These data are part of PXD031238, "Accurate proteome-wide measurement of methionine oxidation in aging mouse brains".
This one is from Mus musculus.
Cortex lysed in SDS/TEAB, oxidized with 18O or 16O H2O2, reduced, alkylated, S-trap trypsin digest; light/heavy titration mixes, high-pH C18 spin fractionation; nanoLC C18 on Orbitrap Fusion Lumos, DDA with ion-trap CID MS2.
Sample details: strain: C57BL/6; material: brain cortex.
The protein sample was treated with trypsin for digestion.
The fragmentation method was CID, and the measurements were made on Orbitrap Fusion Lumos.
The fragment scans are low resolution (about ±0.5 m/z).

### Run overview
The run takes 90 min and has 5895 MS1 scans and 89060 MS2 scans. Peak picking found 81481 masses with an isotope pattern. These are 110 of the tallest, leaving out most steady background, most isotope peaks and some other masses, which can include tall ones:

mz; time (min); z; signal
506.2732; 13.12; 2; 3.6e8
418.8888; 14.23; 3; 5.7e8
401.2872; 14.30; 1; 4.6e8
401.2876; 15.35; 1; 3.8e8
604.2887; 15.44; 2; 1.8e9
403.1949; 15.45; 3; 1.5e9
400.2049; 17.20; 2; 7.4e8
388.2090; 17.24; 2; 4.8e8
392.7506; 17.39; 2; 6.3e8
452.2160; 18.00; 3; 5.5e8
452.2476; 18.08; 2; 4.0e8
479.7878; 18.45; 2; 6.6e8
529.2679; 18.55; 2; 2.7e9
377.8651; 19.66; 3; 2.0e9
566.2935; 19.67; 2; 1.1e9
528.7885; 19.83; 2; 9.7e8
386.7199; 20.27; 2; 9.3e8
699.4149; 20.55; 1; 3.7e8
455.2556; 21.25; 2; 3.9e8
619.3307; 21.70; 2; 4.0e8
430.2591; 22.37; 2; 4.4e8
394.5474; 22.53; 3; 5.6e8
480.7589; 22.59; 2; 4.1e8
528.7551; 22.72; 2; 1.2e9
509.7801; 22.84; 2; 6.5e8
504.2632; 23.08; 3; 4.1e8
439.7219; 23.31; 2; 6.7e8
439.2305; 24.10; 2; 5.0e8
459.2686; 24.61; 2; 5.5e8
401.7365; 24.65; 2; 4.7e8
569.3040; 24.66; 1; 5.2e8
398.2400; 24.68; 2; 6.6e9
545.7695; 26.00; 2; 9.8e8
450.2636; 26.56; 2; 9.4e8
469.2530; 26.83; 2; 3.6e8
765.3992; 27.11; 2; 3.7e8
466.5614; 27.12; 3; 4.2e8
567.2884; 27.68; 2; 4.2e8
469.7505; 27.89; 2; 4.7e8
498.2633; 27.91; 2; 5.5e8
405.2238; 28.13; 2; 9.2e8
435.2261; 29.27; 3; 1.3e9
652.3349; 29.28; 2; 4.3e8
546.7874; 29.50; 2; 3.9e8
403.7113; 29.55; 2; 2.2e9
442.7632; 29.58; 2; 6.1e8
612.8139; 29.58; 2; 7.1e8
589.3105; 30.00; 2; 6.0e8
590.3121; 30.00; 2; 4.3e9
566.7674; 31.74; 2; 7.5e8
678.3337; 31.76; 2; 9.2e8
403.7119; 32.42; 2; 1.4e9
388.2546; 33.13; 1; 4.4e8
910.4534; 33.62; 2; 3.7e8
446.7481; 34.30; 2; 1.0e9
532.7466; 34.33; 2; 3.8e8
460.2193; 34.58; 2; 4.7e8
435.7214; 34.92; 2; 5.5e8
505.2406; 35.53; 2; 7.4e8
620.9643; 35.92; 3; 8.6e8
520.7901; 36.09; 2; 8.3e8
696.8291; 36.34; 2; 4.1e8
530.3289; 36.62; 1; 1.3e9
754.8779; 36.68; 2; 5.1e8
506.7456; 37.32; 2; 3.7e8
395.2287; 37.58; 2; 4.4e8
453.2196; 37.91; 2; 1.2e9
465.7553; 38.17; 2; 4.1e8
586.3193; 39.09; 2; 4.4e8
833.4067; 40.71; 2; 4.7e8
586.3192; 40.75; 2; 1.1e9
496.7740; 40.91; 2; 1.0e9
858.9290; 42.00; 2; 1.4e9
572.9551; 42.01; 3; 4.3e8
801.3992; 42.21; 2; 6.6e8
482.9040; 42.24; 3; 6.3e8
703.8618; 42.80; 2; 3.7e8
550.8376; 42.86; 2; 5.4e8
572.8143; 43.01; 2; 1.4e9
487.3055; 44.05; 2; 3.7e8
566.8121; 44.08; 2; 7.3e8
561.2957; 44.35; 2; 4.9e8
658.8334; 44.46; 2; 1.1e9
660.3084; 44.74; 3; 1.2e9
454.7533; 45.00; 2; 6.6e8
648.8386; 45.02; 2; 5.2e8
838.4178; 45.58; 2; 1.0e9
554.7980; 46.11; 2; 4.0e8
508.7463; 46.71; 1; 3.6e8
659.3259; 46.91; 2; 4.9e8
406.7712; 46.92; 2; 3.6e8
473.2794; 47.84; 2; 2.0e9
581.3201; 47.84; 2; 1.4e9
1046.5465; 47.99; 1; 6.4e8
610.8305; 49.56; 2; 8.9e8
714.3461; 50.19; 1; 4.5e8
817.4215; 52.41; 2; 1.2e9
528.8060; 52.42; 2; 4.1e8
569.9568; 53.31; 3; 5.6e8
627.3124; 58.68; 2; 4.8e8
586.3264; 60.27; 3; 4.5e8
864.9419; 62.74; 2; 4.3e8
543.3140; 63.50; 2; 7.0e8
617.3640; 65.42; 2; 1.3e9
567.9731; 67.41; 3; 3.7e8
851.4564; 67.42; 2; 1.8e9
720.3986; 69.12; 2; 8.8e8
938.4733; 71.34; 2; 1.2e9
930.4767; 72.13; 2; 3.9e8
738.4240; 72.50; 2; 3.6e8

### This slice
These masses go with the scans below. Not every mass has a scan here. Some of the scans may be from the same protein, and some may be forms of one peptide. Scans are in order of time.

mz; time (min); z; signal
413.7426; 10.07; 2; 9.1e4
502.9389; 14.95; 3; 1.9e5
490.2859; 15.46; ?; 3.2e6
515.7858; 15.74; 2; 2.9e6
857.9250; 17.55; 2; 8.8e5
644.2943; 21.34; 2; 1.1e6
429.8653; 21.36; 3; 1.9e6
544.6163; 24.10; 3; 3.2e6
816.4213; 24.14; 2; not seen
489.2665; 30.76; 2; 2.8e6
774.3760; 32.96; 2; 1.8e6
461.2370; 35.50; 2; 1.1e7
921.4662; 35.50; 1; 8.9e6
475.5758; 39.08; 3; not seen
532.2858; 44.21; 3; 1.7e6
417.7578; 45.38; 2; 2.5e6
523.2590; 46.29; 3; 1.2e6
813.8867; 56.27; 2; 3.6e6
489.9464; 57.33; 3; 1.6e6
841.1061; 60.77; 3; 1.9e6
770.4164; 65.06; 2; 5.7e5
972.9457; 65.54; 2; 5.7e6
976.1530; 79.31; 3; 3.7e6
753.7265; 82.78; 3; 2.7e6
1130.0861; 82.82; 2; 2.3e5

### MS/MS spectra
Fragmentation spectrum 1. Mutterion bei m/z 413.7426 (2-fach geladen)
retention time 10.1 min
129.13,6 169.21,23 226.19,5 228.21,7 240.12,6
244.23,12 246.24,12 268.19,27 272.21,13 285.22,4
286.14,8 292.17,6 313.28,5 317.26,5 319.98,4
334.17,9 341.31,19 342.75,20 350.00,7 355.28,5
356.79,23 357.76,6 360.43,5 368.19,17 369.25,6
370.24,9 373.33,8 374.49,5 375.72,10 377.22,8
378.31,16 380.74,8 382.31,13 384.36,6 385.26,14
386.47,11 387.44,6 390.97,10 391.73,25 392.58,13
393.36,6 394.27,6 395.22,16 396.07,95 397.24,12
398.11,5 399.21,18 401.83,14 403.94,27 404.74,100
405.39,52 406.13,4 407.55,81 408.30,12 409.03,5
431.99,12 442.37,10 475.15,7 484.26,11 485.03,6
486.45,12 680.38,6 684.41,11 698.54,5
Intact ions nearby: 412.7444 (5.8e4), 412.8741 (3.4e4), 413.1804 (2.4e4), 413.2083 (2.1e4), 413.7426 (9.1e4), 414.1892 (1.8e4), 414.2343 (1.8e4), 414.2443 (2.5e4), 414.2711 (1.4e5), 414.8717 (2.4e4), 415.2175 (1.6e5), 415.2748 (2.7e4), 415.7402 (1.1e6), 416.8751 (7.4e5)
Labelled peaks:
prec-H2O++ 404.74
y6++ 342.75
y3 341.31
b4-NH3 368.19
y7++ 378.31
b4 385.26
y2 244.23
b5 486.45
y6 684.41
y4 442.37
b7 680.38
b3-NH3 240.12
b4-NH3 isotope 369.25
y1-H2O 129.13
y2-H2O 226.19
Best hit: AANKTPPK (confidence 0.99)
Source protein: Tubulin polymerization-promoting protein (Tppp, Q7TQD2)

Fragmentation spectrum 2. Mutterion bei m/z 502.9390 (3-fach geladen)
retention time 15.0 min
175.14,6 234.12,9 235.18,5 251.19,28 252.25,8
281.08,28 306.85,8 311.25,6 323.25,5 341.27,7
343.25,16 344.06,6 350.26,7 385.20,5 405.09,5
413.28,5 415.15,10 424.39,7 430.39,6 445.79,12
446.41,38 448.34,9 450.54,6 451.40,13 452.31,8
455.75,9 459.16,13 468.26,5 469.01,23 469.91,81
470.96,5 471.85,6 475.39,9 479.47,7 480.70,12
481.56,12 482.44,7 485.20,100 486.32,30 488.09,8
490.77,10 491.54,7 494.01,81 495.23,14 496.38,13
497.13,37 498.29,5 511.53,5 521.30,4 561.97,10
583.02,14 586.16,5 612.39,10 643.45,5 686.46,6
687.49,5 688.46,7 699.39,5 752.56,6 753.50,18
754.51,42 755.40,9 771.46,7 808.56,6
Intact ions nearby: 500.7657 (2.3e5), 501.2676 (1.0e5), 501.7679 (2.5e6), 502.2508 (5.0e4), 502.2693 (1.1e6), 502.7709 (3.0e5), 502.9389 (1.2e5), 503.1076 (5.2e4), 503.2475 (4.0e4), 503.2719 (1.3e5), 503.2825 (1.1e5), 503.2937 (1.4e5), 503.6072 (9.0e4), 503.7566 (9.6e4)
Labelled peaks:
y3 343.25
b12++ 583.02
y6 612.39
y11++ 561.97
y13+++ 455.75
b9++ 448.34
y6++ 306.85
y7++ 350.26
b8 808.56
y1 175.14
y7 699.39
b4 385.20
b5-H2O 468.26
y10++ 511.53
Best hit: AANKTPPKSPGDPAR (confidence 0.98)
Source protein: Tubulin polymerization-promoting protein (Tppp, Q7TQD2)

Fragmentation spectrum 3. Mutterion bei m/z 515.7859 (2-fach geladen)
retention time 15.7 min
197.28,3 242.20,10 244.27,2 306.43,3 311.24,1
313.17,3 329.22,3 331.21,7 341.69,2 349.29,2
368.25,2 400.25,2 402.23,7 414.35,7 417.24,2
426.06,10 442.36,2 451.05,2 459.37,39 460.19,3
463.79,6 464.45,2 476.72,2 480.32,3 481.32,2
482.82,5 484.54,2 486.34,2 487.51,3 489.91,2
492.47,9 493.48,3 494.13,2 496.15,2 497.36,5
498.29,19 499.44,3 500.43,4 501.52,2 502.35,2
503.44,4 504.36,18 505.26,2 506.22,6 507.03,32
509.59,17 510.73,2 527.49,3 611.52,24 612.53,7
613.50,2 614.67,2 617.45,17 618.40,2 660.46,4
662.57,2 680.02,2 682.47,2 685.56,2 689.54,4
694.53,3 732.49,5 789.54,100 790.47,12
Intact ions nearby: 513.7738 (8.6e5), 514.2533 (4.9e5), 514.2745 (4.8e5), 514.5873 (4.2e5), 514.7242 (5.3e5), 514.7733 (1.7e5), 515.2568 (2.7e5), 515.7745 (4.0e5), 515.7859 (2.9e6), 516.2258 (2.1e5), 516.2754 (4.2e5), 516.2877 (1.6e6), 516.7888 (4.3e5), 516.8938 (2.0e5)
Labelled peaks:
y7 789.54
y8++ 459.37
prec-H2O++ 507.03
y4 504.36
y5 617.45
y7 isotope 790.47
b2 242.20
b4 414.35
y6 732.49
b5 527.49
y3 417.24
y4 isotope 505.26
y5 isotope 618.40
Best hit: IKGDISNQR (confidence 0.99)
Source protein: WASH complex subunit 2 (Washc2, Q6PGL7)

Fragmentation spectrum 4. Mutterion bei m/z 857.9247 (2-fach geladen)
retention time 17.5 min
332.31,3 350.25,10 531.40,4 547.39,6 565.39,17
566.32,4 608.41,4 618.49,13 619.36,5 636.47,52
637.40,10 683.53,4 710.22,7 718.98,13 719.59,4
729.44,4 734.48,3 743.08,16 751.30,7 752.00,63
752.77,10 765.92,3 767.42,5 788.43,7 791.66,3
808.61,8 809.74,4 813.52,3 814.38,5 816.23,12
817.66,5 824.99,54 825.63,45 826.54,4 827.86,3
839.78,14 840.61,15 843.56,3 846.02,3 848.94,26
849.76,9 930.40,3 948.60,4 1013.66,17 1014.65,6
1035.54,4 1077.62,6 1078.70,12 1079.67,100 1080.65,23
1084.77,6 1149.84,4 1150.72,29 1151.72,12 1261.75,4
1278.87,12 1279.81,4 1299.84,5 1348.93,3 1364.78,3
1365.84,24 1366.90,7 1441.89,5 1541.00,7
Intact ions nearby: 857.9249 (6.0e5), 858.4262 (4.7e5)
Labelled peaks:
b6 636.47
b5 565.39
b6-H2O 618.49
b6 isotope 637.40
b3 350.25
y9 1077.62
b5-H2O 547.39
b10 1035.54
a6 608.41
y4 531.40
b5 isotope 566.32
b9 948.60
b9-H2O 930.40
b8-H2O 843.56
b3-H2O 332.31
Best hit: VLHSQAPQSSM[Oxidation]QEVR isolated at M+2 (confidence 0.85)
Source protein: AarF domain-containing protein kinase 1 (Adck1, Q9D0L4)

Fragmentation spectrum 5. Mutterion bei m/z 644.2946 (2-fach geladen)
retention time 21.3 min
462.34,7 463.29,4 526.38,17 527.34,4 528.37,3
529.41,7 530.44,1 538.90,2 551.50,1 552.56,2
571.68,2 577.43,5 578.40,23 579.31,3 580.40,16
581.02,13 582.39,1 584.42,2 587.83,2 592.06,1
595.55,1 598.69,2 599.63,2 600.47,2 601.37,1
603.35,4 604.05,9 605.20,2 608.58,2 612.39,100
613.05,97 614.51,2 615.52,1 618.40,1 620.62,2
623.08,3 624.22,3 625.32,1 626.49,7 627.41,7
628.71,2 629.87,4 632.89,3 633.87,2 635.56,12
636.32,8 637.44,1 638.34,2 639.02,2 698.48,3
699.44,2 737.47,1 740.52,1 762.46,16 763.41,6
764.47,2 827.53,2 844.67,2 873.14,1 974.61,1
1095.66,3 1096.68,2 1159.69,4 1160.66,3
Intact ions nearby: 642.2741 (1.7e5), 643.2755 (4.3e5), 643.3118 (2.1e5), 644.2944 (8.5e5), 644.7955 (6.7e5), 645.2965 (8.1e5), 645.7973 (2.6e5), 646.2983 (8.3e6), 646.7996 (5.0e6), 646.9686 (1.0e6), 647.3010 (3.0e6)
Labelled peaks:
y4 526.38
y10++ 580.40
b7 762.46
prec-H2O++ 635.56
b7 isotope 763.41
y10 1159.69
y4 isotope 527.34
y10 isotope 1160.66
b10-H2O 1095.66
y7 827.53
Best hit: KGQM[Oxidation]SVDGFM[Oxidation]R (confidence 0.90)
Source protein: 1-phosphatidylinositol 4,5-bisphosphate phosphodiesterase beta-1 (Plcb1, Q9Z1B3)

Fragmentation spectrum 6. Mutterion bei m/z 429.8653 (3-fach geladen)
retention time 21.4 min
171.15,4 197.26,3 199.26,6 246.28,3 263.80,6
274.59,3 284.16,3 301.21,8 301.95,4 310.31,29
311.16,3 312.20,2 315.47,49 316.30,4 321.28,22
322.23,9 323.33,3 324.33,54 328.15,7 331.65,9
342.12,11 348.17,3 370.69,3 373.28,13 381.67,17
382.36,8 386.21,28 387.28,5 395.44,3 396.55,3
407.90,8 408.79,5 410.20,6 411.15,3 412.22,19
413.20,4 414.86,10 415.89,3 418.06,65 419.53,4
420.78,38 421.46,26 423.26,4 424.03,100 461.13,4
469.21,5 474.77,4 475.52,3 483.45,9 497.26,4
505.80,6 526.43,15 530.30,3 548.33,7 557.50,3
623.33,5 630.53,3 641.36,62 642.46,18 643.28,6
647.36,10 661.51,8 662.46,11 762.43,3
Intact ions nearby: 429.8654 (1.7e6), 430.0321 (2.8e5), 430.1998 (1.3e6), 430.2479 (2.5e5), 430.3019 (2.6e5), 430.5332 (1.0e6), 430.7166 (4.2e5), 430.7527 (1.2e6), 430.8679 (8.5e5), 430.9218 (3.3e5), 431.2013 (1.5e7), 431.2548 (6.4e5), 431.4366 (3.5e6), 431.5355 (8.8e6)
Labelled peaks:
prec-H2O+++ 424.03
y5 641.36
b6++ 324.33
b6-H2O++ 315.47
y5++ 321.28
y5 isotope 642.46
b7++ 381.67
y4 526.43
b6 647.36
b5 548.33
y3 469.21
y6++ 370.69
b7 762.43
Best hit: KGQM[Oxidation]SVDGFM[Oxidation]R (confidence 0.99)
Source protein: 1-phosphatidylinositol 4,5-bisphosphate phosphodiesterase beta-1 (Plcb1, Q9Z1B3)

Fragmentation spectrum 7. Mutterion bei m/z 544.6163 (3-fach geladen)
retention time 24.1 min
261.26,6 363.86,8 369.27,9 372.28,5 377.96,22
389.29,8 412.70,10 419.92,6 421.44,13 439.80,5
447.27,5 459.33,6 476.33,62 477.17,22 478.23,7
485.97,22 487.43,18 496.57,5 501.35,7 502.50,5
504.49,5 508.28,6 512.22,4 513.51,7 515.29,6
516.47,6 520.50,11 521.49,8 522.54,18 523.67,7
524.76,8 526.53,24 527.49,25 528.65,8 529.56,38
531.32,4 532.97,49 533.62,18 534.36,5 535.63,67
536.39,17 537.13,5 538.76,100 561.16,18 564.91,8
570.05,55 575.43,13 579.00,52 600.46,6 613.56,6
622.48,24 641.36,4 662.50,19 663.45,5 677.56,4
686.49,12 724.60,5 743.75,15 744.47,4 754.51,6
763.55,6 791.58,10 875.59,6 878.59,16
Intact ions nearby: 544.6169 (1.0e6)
Labelled peaks:
prec-H2O+++ 538.76
y4 476.33
b10-H2O++ 570.05
b10++ 579.00
b9++ 529.56
b11++ 622.48
b6++ 377.96
y4 isotope 477.17
b8++ 485.97
y6 662.50
y8 878.59
b13++ 743.75
b7++ 421.44
y5 575.43
b12++ 686.49
b9-H2O++ 520.50
y7 791.58
y3 389.29
b4 513.51
y4-NH3 459.33
y2 261.26
b6 754.51
y3-NH3 372.28
y6 isotope 663.45
y8++ 439.80
b5 641.36
Best hit: LRENQLSESVSQNK (confidence 0.99)
Source protein: RUN domain-containing protein 3B (Rundc3b, Q6PDC0)

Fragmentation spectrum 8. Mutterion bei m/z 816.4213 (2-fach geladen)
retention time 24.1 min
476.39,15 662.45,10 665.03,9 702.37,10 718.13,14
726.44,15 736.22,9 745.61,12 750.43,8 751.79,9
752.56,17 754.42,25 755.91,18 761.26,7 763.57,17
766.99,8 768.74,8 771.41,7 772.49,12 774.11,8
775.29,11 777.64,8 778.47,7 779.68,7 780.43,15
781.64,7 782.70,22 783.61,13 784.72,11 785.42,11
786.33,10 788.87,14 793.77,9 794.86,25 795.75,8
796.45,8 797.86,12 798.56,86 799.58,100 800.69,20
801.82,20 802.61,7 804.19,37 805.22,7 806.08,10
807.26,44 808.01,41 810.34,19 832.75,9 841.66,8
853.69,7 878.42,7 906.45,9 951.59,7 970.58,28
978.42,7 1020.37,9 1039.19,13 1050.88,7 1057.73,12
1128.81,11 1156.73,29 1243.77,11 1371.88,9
Same neutral mass as scan 7, at another charge and at about the same time. Recurring here: scan 7's b6, y4, y6 and y8.
Labelled peaks:
prec-H2O++ 807.26
b10 1156.73
b8 970.58
b6 754.42
a6 726.44
y4 476.39
b9 1057.73
b11 1243.77
y6 662.45
b12 1371.88
b7 841.66
y8 878.42
Best hit: LRENQLSESVSQNK (confidence 0.99)
Source protein: RUN domain-containing protein 3B (Rundc3b, Q6PDC0)

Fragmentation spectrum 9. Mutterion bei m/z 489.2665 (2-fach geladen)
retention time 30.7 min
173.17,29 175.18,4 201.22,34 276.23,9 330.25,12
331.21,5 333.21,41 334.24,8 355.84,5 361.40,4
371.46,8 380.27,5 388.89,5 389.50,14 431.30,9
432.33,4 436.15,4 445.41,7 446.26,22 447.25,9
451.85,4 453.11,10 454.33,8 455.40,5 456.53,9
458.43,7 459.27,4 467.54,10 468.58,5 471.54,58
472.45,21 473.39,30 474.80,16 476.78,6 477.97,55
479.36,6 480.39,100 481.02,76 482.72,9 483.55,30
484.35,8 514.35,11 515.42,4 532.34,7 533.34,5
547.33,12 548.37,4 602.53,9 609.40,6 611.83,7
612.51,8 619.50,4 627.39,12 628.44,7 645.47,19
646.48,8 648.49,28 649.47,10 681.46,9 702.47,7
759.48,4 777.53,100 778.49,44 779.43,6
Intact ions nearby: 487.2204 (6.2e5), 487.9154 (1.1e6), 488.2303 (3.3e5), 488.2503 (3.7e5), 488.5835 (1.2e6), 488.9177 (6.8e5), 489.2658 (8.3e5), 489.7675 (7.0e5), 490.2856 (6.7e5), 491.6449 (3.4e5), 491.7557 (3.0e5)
Labelled peaks:
y7 777.53
prec-H2O++ 480.39
y7 isotope 778.49
y3 333.21
b2 201.22
a2 173.17
y6 648.49
y4 446.26
b6 645.47
y7++ 389.50
b3 330.25
y5 547.33
b6-H2O 627.39
b5-H2O 514.35
y6 isotope 649.47
y2 276.23
b4 431.30
y4 isotope 447.25
b6 isotope 646.48
b5 532.34
b7 702.47
y5 isotope 548.37
y1 175.18
b5-H2O isotope 515.42
y7-H2O 759.48
Best hit: SIETTLGTR (confidence 0.99)
Source protein: AarF domain-containing protein kinase 1 (Adck1, Q9D0L4)

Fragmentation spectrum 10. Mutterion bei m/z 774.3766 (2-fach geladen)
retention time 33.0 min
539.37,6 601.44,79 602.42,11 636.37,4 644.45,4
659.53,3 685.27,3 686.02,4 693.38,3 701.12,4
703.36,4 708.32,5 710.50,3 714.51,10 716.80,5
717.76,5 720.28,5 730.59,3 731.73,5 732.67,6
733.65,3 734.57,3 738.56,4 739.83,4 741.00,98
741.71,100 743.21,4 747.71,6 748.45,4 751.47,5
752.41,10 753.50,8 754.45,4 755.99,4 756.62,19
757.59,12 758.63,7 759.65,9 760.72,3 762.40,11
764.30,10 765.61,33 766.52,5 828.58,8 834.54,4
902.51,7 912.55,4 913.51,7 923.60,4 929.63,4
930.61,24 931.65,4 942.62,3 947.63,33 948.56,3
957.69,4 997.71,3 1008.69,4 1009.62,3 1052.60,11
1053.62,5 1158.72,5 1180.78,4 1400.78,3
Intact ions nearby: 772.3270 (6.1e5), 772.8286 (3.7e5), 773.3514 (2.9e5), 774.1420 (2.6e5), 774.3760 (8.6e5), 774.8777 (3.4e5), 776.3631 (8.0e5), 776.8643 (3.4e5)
Labelled peaks:
y5 601.44
prec-H2O++ 765.61
b8 947.63
b8-NH3 930.61
y5 isotope 602.42
y6 714.51
y7 828.58
y10 1158.72
b6-NH3 703.36
y8 957.69
b8-H2O 929.63
b8-NH3 isotope 931.65
b7 834.54
b8 isotope 948.56
Best hit: LFESNENLPSNQR (confidence 0.99)
Source protein: NEDD4-binding protein 1 (N4bp1, Q6A037)

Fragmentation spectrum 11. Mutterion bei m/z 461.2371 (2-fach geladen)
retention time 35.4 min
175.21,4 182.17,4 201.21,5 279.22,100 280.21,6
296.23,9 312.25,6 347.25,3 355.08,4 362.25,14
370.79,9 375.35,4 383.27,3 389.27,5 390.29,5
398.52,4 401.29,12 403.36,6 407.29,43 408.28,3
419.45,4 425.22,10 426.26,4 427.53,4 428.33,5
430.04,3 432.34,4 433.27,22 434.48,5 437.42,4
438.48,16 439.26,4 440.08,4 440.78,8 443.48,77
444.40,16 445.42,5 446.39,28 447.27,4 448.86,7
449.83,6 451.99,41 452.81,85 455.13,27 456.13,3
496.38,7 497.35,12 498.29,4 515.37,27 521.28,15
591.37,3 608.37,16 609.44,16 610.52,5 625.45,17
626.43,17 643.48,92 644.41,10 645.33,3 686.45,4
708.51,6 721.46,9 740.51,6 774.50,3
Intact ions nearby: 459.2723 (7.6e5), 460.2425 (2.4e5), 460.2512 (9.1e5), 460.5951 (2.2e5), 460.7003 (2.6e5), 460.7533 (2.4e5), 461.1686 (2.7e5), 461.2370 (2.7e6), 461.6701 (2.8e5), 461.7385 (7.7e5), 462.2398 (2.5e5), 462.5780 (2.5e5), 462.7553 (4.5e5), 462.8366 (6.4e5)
Labelled peaks:
y2 279.22
b6 643.48
y3 407.29
prec-H2O++ 451.99
b5 515.37
b6-H2O 625.45
y5 608.37
y4 521.28
b4 401.29
b5-H2O 497.35
b6 isotope 644.41
b3-H2O 296.23
y6 721.46
b7 740.51
y3-NH3 390.29
b2 201.21
y3-H2O 389.27
y1 182.17
b4-H2O 383.27
y3 isotope 408.28
y5-NH3 591.37
Best hit: VTLSNQPY (confidence 0.99)
Source protein: Thy-1 membrane glycoprotein (Thy1, P01831)

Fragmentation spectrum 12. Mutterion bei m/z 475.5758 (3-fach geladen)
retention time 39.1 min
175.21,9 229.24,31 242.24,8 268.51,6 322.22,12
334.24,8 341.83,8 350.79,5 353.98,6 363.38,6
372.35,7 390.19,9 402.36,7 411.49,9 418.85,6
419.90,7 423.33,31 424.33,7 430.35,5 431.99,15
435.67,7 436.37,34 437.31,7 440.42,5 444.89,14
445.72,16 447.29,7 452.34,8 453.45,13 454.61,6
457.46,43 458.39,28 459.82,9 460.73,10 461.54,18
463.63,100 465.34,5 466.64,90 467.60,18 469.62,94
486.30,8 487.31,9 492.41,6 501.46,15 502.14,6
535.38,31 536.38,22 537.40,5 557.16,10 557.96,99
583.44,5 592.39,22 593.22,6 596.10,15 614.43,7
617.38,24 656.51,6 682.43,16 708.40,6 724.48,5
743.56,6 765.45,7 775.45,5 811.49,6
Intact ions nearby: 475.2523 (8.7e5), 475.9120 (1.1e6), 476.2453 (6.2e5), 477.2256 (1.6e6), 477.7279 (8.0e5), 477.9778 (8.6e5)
Labelled peaks:
prec-H2O+++ 469.62
y3 436.37
y4 535.38
y9++ 592.39
y5 682.43
b7++ 445.72
y2 322.22
y1 175.21
b4 486.30
b2 242.24
y5++ 341.83
y3 isotope 437.31
b5 614.43
b6++ 372.35
y6 811.49
y10++ 656.51
b6 743.56
Best hit: LKEN[Deamidated]QEFVNFR (confidence 0.90); LKENQ[Deamidated]EFVNFR (confidence 0.05)
These differ only in where the modification sits.
Source protein: Protein NipSnap homolog 2 (Nipsnap2, O55126)

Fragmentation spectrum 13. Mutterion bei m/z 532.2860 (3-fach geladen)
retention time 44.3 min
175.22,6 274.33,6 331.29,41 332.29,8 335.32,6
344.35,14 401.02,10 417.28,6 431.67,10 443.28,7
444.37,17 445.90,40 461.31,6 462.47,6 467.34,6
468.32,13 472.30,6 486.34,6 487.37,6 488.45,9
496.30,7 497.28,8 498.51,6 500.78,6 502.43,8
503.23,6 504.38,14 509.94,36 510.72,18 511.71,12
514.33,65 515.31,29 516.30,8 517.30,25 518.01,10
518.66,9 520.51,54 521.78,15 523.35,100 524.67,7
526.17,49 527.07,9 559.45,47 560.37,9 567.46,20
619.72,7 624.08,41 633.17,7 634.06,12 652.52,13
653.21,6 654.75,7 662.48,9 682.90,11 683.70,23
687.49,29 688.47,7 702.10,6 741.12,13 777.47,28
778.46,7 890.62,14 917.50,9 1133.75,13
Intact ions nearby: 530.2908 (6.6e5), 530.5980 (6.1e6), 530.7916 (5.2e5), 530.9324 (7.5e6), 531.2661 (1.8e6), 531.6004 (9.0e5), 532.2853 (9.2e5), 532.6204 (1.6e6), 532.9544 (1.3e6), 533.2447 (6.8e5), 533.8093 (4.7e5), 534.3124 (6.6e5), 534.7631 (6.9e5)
Labelled peaks:
y5 559.45
b11-H2O++ 624.08
y3 331.29
b8-H2O++ 445.90
b9-H2O++ 509.94
y6 687.49
b7-H2O 777.47
b10-H2O++ 567.46
y4 444.37
b8-H2O 890.62
y6++ 344.35
b12-H2O++ or a6 652.52
y7++ 401.02
b9++ 518.66
b6-H2O 662.48
y5 isotope 560.37
b11++ 633.17
y6 isotope 688.47
y2 274.33
b13-H2O++ 702.10
y1 175.22
Best hit: EVKPPEDLQDLGVR (confidence 0.99)
Source protein: ATP-binding cassette sub-family C member 8 (Abcc8, B2RUS7)

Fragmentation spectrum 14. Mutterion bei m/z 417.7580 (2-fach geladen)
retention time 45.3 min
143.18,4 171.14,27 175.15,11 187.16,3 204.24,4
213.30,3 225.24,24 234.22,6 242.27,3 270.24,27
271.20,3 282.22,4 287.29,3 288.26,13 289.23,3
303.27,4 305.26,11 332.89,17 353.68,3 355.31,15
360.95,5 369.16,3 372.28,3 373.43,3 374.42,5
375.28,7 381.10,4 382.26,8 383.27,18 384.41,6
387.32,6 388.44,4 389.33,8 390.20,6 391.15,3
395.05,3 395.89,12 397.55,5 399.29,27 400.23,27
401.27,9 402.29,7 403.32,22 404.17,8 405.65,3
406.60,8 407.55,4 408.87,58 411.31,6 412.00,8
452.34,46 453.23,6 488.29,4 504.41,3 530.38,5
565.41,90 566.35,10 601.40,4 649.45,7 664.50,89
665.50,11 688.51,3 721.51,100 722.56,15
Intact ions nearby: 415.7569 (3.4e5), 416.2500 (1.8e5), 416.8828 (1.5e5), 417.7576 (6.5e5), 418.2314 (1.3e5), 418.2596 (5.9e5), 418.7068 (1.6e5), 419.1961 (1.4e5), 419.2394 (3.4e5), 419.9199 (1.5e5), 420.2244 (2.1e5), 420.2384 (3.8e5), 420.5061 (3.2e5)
Labelled peaks:
y7 721.51
y5 565.41
y6 664.50
prec-H2O++ 408.87
y4 452.34
b3 270.24
b2 171.14
b4 383.27
y6++ 332.89
y7 isotope 722.56
a4 355.31
y3-NH3 288.26
y6 isotope 665.50
y3 305.26
y5 isotope 566.35
y4 isotope 453.23
y2 234.22
b4 isotope 384.41
b5 530.38
b6 601.40
a2 143.18
b7 688.51
a3 242.27
y3-H2O 287.29
Best hit: IGVLFASK (confidence 0.99)
Source protein: Vesicular acetylcholine transporter (Slc18a3, O35304)

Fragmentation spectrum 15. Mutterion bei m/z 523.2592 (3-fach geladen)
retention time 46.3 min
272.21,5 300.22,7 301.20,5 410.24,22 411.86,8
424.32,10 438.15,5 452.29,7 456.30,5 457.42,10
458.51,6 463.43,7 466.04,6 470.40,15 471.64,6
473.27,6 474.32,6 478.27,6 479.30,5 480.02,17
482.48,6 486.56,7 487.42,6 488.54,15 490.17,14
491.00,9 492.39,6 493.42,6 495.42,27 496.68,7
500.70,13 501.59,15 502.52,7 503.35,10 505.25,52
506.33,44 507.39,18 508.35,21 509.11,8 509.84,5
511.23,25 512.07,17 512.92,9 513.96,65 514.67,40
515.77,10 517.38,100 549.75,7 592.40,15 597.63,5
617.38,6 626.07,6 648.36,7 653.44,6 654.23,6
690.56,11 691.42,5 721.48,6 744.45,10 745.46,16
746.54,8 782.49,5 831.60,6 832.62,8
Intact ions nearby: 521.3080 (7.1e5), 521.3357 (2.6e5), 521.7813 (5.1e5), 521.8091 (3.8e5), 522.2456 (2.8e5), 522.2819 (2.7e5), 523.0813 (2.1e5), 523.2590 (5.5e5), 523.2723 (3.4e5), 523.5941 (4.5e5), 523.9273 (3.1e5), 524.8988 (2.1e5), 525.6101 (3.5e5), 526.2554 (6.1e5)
Labelled peaks:
prec-H2O+++ 517.38
b9-H2O++ 480.02
b5 470.40
y6 592.40
y13-H2O++ 690.56
y5-H2O 503.35
y4 424.32
y8++ 411.86
b5-H2O 452.29
b3 300.22
b6 617.38
y7 721.48
a3 272.21
Best hit: VAEGIFETEAPGGYK (confidence 0.99)
Source protein: Glyoxalase domain-containing protein 4 (Glod4, Q9CPV4)

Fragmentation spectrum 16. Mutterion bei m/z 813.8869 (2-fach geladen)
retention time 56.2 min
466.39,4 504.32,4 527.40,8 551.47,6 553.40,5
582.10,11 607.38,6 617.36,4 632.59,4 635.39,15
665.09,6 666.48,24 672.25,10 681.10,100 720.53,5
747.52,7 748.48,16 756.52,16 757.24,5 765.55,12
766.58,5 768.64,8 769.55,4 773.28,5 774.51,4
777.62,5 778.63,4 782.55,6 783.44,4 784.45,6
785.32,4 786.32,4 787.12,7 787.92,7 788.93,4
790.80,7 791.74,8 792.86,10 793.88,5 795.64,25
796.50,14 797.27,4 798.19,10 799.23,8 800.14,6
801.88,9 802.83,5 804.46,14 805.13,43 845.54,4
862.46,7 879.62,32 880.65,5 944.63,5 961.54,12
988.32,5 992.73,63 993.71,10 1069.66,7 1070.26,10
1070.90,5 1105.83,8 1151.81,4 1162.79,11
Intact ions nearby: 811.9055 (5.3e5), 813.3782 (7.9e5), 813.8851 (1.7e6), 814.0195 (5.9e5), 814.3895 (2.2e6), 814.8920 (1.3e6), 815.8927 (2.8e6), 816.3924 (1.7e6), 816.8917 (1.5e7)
Labelled peaks:
y12++ 681.10
y8 992.73
prec-H2O++ 805.13
y7 879.62
y5 666.48
b7 748.48
y13++ 756.52
b6 635.39
y6 765.55
b9 961.54
y10 1162.79
y10++ 582.10
y8 isotope 993.71
y9 1105.83
b8 862.46
y4 551.47
a6 607.38
y6 isotope 766.58
y7 isotope 880.65
b9-NH3 944.63
b5-H2O 504.32
b6-H2O 617.36
b8-NH3 845.54
Best hit: DC[+47.9847]PTGILNVDEFKK (confidence 0.40)
Source protein: Neuron-specific calcium-binding protein hippocalcin (Hpca, P84075), if the peptide is right

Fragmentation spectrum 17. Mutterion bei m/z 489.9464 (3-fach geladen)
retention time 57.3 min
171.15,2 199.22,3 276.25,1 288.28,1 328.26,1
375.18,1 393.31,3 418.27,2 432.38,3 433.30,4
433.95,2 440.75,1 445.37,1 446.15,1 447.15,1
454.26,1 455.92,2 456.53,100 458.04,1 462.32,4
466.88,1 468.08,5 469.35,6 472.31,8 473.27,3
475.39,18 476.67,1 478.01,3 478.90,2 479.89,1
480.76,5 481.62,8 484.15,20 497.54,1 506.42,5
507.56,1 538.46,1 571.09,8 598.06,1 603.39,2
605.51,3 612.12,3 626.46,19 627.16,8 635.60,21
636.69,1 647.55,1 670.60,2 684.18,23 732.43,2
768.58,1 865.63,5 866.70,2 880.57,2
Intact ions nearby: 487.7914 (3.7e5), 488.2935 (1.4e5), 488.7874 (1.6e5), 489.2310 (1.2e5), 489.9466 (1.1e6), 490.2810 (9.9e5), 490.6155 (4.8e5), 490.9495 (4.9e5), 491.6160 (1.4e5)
Labelled peaks:
y11+++ 456.53
y11++ 684.18
y10++ 635.60
prec-H2O+++ 484.15
y10-H2O++ 626.46
b4 475.39
y9++ 571.09
y7 865.63
y4 506.42
y7++ 433.30
b2 199.22
y3 393.31
b10++ 612.12
y5 605.51
b7++ 432.38
b5 603.39
y7 isotope 866.70
y4 isotope 507.56
y6 768.58
Best hit: TPEFKPYVIFVK (confidence 0.99)
Source protein: MAGUK p55 subfamily member 3 (Mpp3, O88910)

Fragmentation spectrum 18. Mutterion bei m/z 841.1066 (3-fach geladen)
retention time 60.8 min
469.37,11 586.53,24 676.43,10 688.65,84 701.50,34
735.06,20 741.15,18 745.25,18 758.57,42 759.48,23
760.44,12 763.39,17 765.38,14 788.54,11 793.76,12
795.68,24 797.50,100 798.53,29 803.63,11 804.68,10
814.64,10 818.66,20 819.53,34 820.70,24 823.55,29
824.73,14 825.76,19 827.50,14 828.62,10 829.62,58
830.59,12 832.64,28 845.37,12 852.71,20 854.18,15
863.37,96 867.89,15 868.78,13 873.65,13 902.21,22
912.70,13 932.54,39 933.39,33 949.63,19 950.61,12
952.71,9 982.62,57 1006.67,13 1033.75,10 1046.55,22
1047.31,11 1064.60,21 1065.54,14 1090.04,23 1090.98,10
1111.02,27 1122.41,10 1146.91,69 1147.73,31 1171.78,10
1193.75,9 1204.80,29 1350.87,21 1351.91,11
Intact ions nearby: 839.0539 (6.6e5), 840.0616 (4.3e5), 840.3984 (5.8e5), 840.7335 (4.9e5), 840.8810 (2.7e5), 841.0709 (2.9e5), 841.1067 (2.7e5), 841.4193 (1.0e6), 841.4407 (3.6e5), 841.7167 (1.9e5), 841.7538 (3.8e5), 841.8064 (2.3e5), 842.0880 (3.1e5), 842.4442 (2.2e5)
Labelled peaks:
y12++ 688.65
y16++ 902.21
y15++ 852.71
y13++ 745.25
b14++ 803.63
y7 788.54
b17++ 952.71
Best hit: VYLQSQVSQIPFSQQGLDIQSR (confidence 0.60)
Source protein: Sprouty-related, EVH1 domain-containing protein 1 (Spred1, Q924S8), if the peptide is right

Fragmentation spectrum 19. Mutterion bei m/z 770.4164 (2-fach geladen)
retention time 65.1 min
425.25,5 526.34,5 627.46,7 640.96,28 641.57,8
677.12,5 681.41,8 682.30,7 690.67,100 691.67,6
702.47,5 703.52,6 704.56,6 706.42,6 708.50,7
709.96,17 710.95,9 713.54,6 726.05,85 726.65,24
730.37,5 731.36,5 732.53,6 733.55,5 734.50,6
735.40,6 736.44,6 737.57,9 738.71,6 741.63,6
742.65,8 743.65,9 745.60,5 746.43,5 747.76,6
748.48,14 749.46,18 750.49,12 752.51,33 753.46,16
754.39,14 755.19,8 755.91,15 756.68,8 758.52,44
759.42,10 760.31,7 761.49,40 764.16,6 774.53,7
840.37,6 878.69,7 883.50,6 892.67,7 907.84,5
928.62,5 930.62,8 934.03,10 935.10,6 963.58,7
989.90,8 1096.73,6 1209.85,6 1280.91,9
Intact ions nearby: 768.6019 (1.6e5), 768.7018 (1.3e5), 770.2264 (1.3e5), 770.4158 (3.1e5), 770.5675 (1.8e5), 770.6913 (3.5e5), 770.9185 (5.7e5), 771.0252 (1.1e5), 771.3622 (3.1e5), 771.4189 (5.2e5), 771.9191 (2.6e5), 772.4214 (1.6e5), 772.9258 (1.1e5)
Labelled peaks:
prec-H2O++ 761.49
b12 1280.91
y9 883.50
b10 1096.73
Best hit: LLEVSDDPQVLAVAA (confidence 0.70)
Source protein: V-type proton ATPase subunit H (Atp6v1h, Q8BVE3), if the peptide is right

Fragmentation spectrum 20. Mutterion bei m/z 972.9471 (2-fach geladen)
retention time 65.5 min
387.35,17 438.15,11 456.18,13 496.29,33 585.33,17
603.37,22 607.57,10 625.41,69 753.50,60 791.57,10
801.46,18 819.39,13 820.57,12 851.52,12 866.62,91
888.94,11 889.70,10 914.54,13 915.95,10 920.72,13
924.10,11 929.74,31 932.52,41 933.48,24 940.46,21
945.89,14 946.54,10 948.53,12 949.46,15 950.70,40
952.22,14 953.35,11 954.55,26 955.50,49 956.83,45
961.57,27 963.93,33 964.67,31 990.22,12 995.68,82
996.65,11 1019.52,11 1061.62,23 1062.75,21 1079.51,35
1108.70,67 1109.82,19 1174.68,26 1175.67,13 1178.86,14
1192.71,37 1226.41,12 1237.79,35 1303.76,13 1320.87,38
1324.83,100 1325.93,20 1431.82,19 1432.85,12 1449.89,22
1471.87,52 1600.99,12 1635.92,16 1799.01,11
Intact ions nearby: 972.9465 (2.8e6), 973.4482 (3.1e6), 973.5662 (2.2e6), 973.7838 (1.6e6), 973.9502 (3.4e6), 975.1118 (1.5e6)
Labelled peaks:
y10 1324.83
y6 866.62
y7 995.68
y4 625.41
y8 1108.70
y5 753.50
y11 1471.87
b8-H2O 932.52
b8 950.70
b11 1320.87
b10 1192.71
y9 1237.79
b9 1079.51
prec-H2O++ 963.93
y3 496.29
b10-H2O 1174.68
b8-H2O isotope 933.48
b9-H2O 1061.62
b5-H2O 603.37
b12 1449.89
y10 isotope 1325.93
y8 isotope 1109.82
b12-H2O 1431.82
b13 1635.92
b7-H2O 819.39
b11-NH3 1303.76
y13++ 851.52
y12 1600.99
b12-H2O isotope 1432.85
b14 or y14-NH3 1799.01
y7 isotope 996.65
Best hit: ENTEFSELELQEWYK (confidence 0.99)
Source protein: Neuron-specific calcium-binding protein hippocalcin (Hpca, P84075)

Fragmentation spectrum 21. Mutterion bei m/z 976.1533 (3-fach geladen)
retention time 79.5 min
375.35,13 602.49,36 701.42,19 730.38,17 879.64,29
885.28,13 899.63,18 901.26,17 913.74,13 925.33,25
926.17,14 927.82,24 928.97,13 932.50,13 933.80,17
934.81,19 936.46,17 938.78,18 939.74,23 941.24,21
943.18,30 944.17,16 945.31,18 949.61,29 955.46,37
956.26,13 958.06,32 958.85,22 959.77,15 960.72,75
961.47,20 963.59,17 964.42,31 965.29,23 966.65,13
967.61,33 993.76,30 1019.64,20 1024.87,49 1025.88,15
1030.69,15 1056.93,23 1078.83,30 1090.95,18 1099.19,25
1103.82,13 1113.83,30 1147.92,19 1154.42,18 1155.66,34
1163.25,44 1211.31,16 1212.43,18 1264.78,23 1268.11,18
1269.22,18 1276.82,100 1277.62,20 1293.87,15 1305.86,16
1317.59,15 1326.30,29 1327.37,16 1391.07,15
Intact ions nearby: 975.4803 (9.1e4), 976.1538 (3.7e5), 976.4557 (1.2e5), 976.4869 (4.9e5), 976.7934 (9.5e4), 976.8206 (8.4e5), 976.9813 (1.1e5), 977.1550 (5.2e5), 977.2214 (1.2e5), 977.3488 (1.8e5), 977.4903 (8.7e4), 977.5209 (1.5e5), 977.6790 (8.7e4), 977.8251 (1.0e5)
Labelled peaks: -
Best hit: none found

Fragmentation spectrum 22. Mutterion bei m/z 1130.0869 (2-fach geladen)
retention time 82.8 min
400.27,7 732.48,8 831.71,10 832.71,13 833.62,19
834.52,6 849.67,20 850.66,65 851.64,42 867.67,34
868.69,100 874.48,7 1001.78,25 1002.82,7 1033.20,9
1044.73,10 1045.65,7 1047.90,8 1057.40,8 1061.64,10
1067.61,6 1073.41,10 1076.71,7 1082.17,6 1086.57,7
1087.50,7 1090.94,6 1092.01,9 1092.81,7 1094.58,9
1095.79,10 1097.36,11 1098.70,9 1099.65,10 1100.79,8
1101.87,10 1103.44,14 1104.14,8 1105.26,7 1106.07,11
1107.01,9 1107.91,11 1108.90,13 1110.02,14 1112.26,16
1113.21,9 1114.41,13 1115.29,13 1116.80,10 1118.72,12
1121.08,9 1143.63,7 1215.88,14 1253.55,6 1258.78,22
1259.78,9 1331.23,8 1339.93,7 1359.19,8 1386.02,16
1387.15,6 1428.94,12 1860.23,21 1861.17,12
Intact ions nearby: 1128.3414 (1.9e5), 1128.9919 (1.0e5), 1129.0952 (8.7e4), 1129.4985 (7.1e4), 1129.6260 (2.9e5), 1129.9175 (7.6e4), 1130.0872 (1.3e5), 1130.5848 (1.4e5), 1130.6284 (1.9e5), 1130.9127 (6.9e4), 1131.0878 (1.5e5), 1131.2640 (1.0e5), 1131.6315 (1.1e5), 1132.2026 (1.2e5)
Labelled peaks:
y10 1001.78
b11 1258.78
y18 1860.23
y14 1386.02
y12 1215.88
b13 1428.94
y18 isotope 1861.17
y8 831.71
y20++ 1061.64
b9 1044.73
y11 1116.80
prec-H2O++ 1121.08
y11-H2O 1098.70
b11 isotope 1259.78
y7 732.48
b20++ 1057.40
b7 874.48
b10 1143.63
b3 400.27
y10 isotope 1002.82
b9 isotope 1045.65
y14 isotope 1387.15
Best hit: HFDPFTEGIVDGIVANTLSVK (confidence 0.90)
Source protein: 1-phosphatidylinositol 4,5-bisphosphate phosphodiesterase beta-1 (Plcb1, Q9Z1B3)

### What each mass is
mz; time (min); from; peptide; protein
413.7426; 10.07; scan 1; AANKTPPK; Tppp
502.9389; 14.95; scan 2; AANKTPPKSPGDPAR; Tppp
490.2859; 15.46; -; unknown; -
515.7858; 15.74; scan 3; IKGDISNQR; Washc2
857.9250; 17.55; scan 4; VLHSQAPQSSM[Oxidation]QEVR isolated at M+2; Adck1
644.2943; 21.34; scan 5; KGQM[Oxidation]SVDGFM[Oxidation]R; Plcb1
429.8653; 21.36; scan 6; KGQM[Oxidation]SVDGFM[Oxidation]R; Plcb1
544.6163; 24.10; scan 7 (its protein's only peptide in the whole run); LRENQLSESVSQNK; Rundc3b (rests on one peptide)
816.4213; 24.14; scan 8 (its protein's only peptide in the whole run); LRENQLSESVSQNK; Rundc3b (rests on one peptide)
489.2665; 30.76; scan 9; SIETTLGTR; Adck1
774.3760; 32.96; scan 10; LFESNENLPSNQR; N4bp1
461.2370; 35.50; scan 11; VTLSNQPY; Thy1
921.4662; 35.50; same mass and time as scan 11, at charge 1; VTLSNQPY; Thy1
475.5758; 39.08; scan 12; LKEN[Deamidated]QEFVNFR (site uncertain); Nipsnap2
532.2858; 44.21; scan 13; EVKPPEDLQDLGVR; Abcc8
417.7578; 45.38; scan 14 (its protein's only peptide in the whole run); IGVLFASK; Slc18a3 (rests on one peptide)
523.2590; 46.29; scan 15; VAEGIFETEAPGGYK; Glod4
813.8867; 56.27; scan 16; DC[+47.9847]PTGILNVDEFKK (only a guess); Hpca, if the peptide is right
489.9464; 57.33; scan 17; TPEFKPYVIFVK; Mpp3
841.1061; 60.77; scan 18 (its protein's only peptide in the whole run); VYLQSQVSQIPFSQQGLDIQSR (uncertain); Spred1, if the peptide is right (rests on one peptide)
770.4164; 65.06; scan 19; LLEVSDDPQVLAVAA (uncertain); Atp6v1h, if the peptide is right
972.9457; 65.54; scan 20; ENTEFSELELQEWYK; Hpca
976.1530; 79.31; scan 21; unknown; -
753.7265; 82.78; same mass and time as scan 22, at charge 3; HFDPFTEGIVDGIVANTLSVK; Plcb1
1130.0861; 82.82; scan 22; HFDPFTEGIVDGIVANTLSVK; Plcb1

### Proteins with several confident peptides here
- Scans 1 and 2: 2 peptides of Tubulin polymerization-promoting protein (Tppp, Q7TQD2). These scans cover residues 11-25 of its 218 residues.
- Scans 4 and 9: 2 peptides of AarF domain-containing protein kinase 1 (Adck1, Q9D0L4). These scans cover residues 117-131 and 440-448 of its 525 residues.
- Scans 5, 6 and 22: 2 peptides of 1-phosphatidylinositol 4,5-bisphosphate phosphodiesterase beta-1 (Plcb1, Q9Z1B3). These scans cover residues 287-297 and 661-681 of its 1216 residues.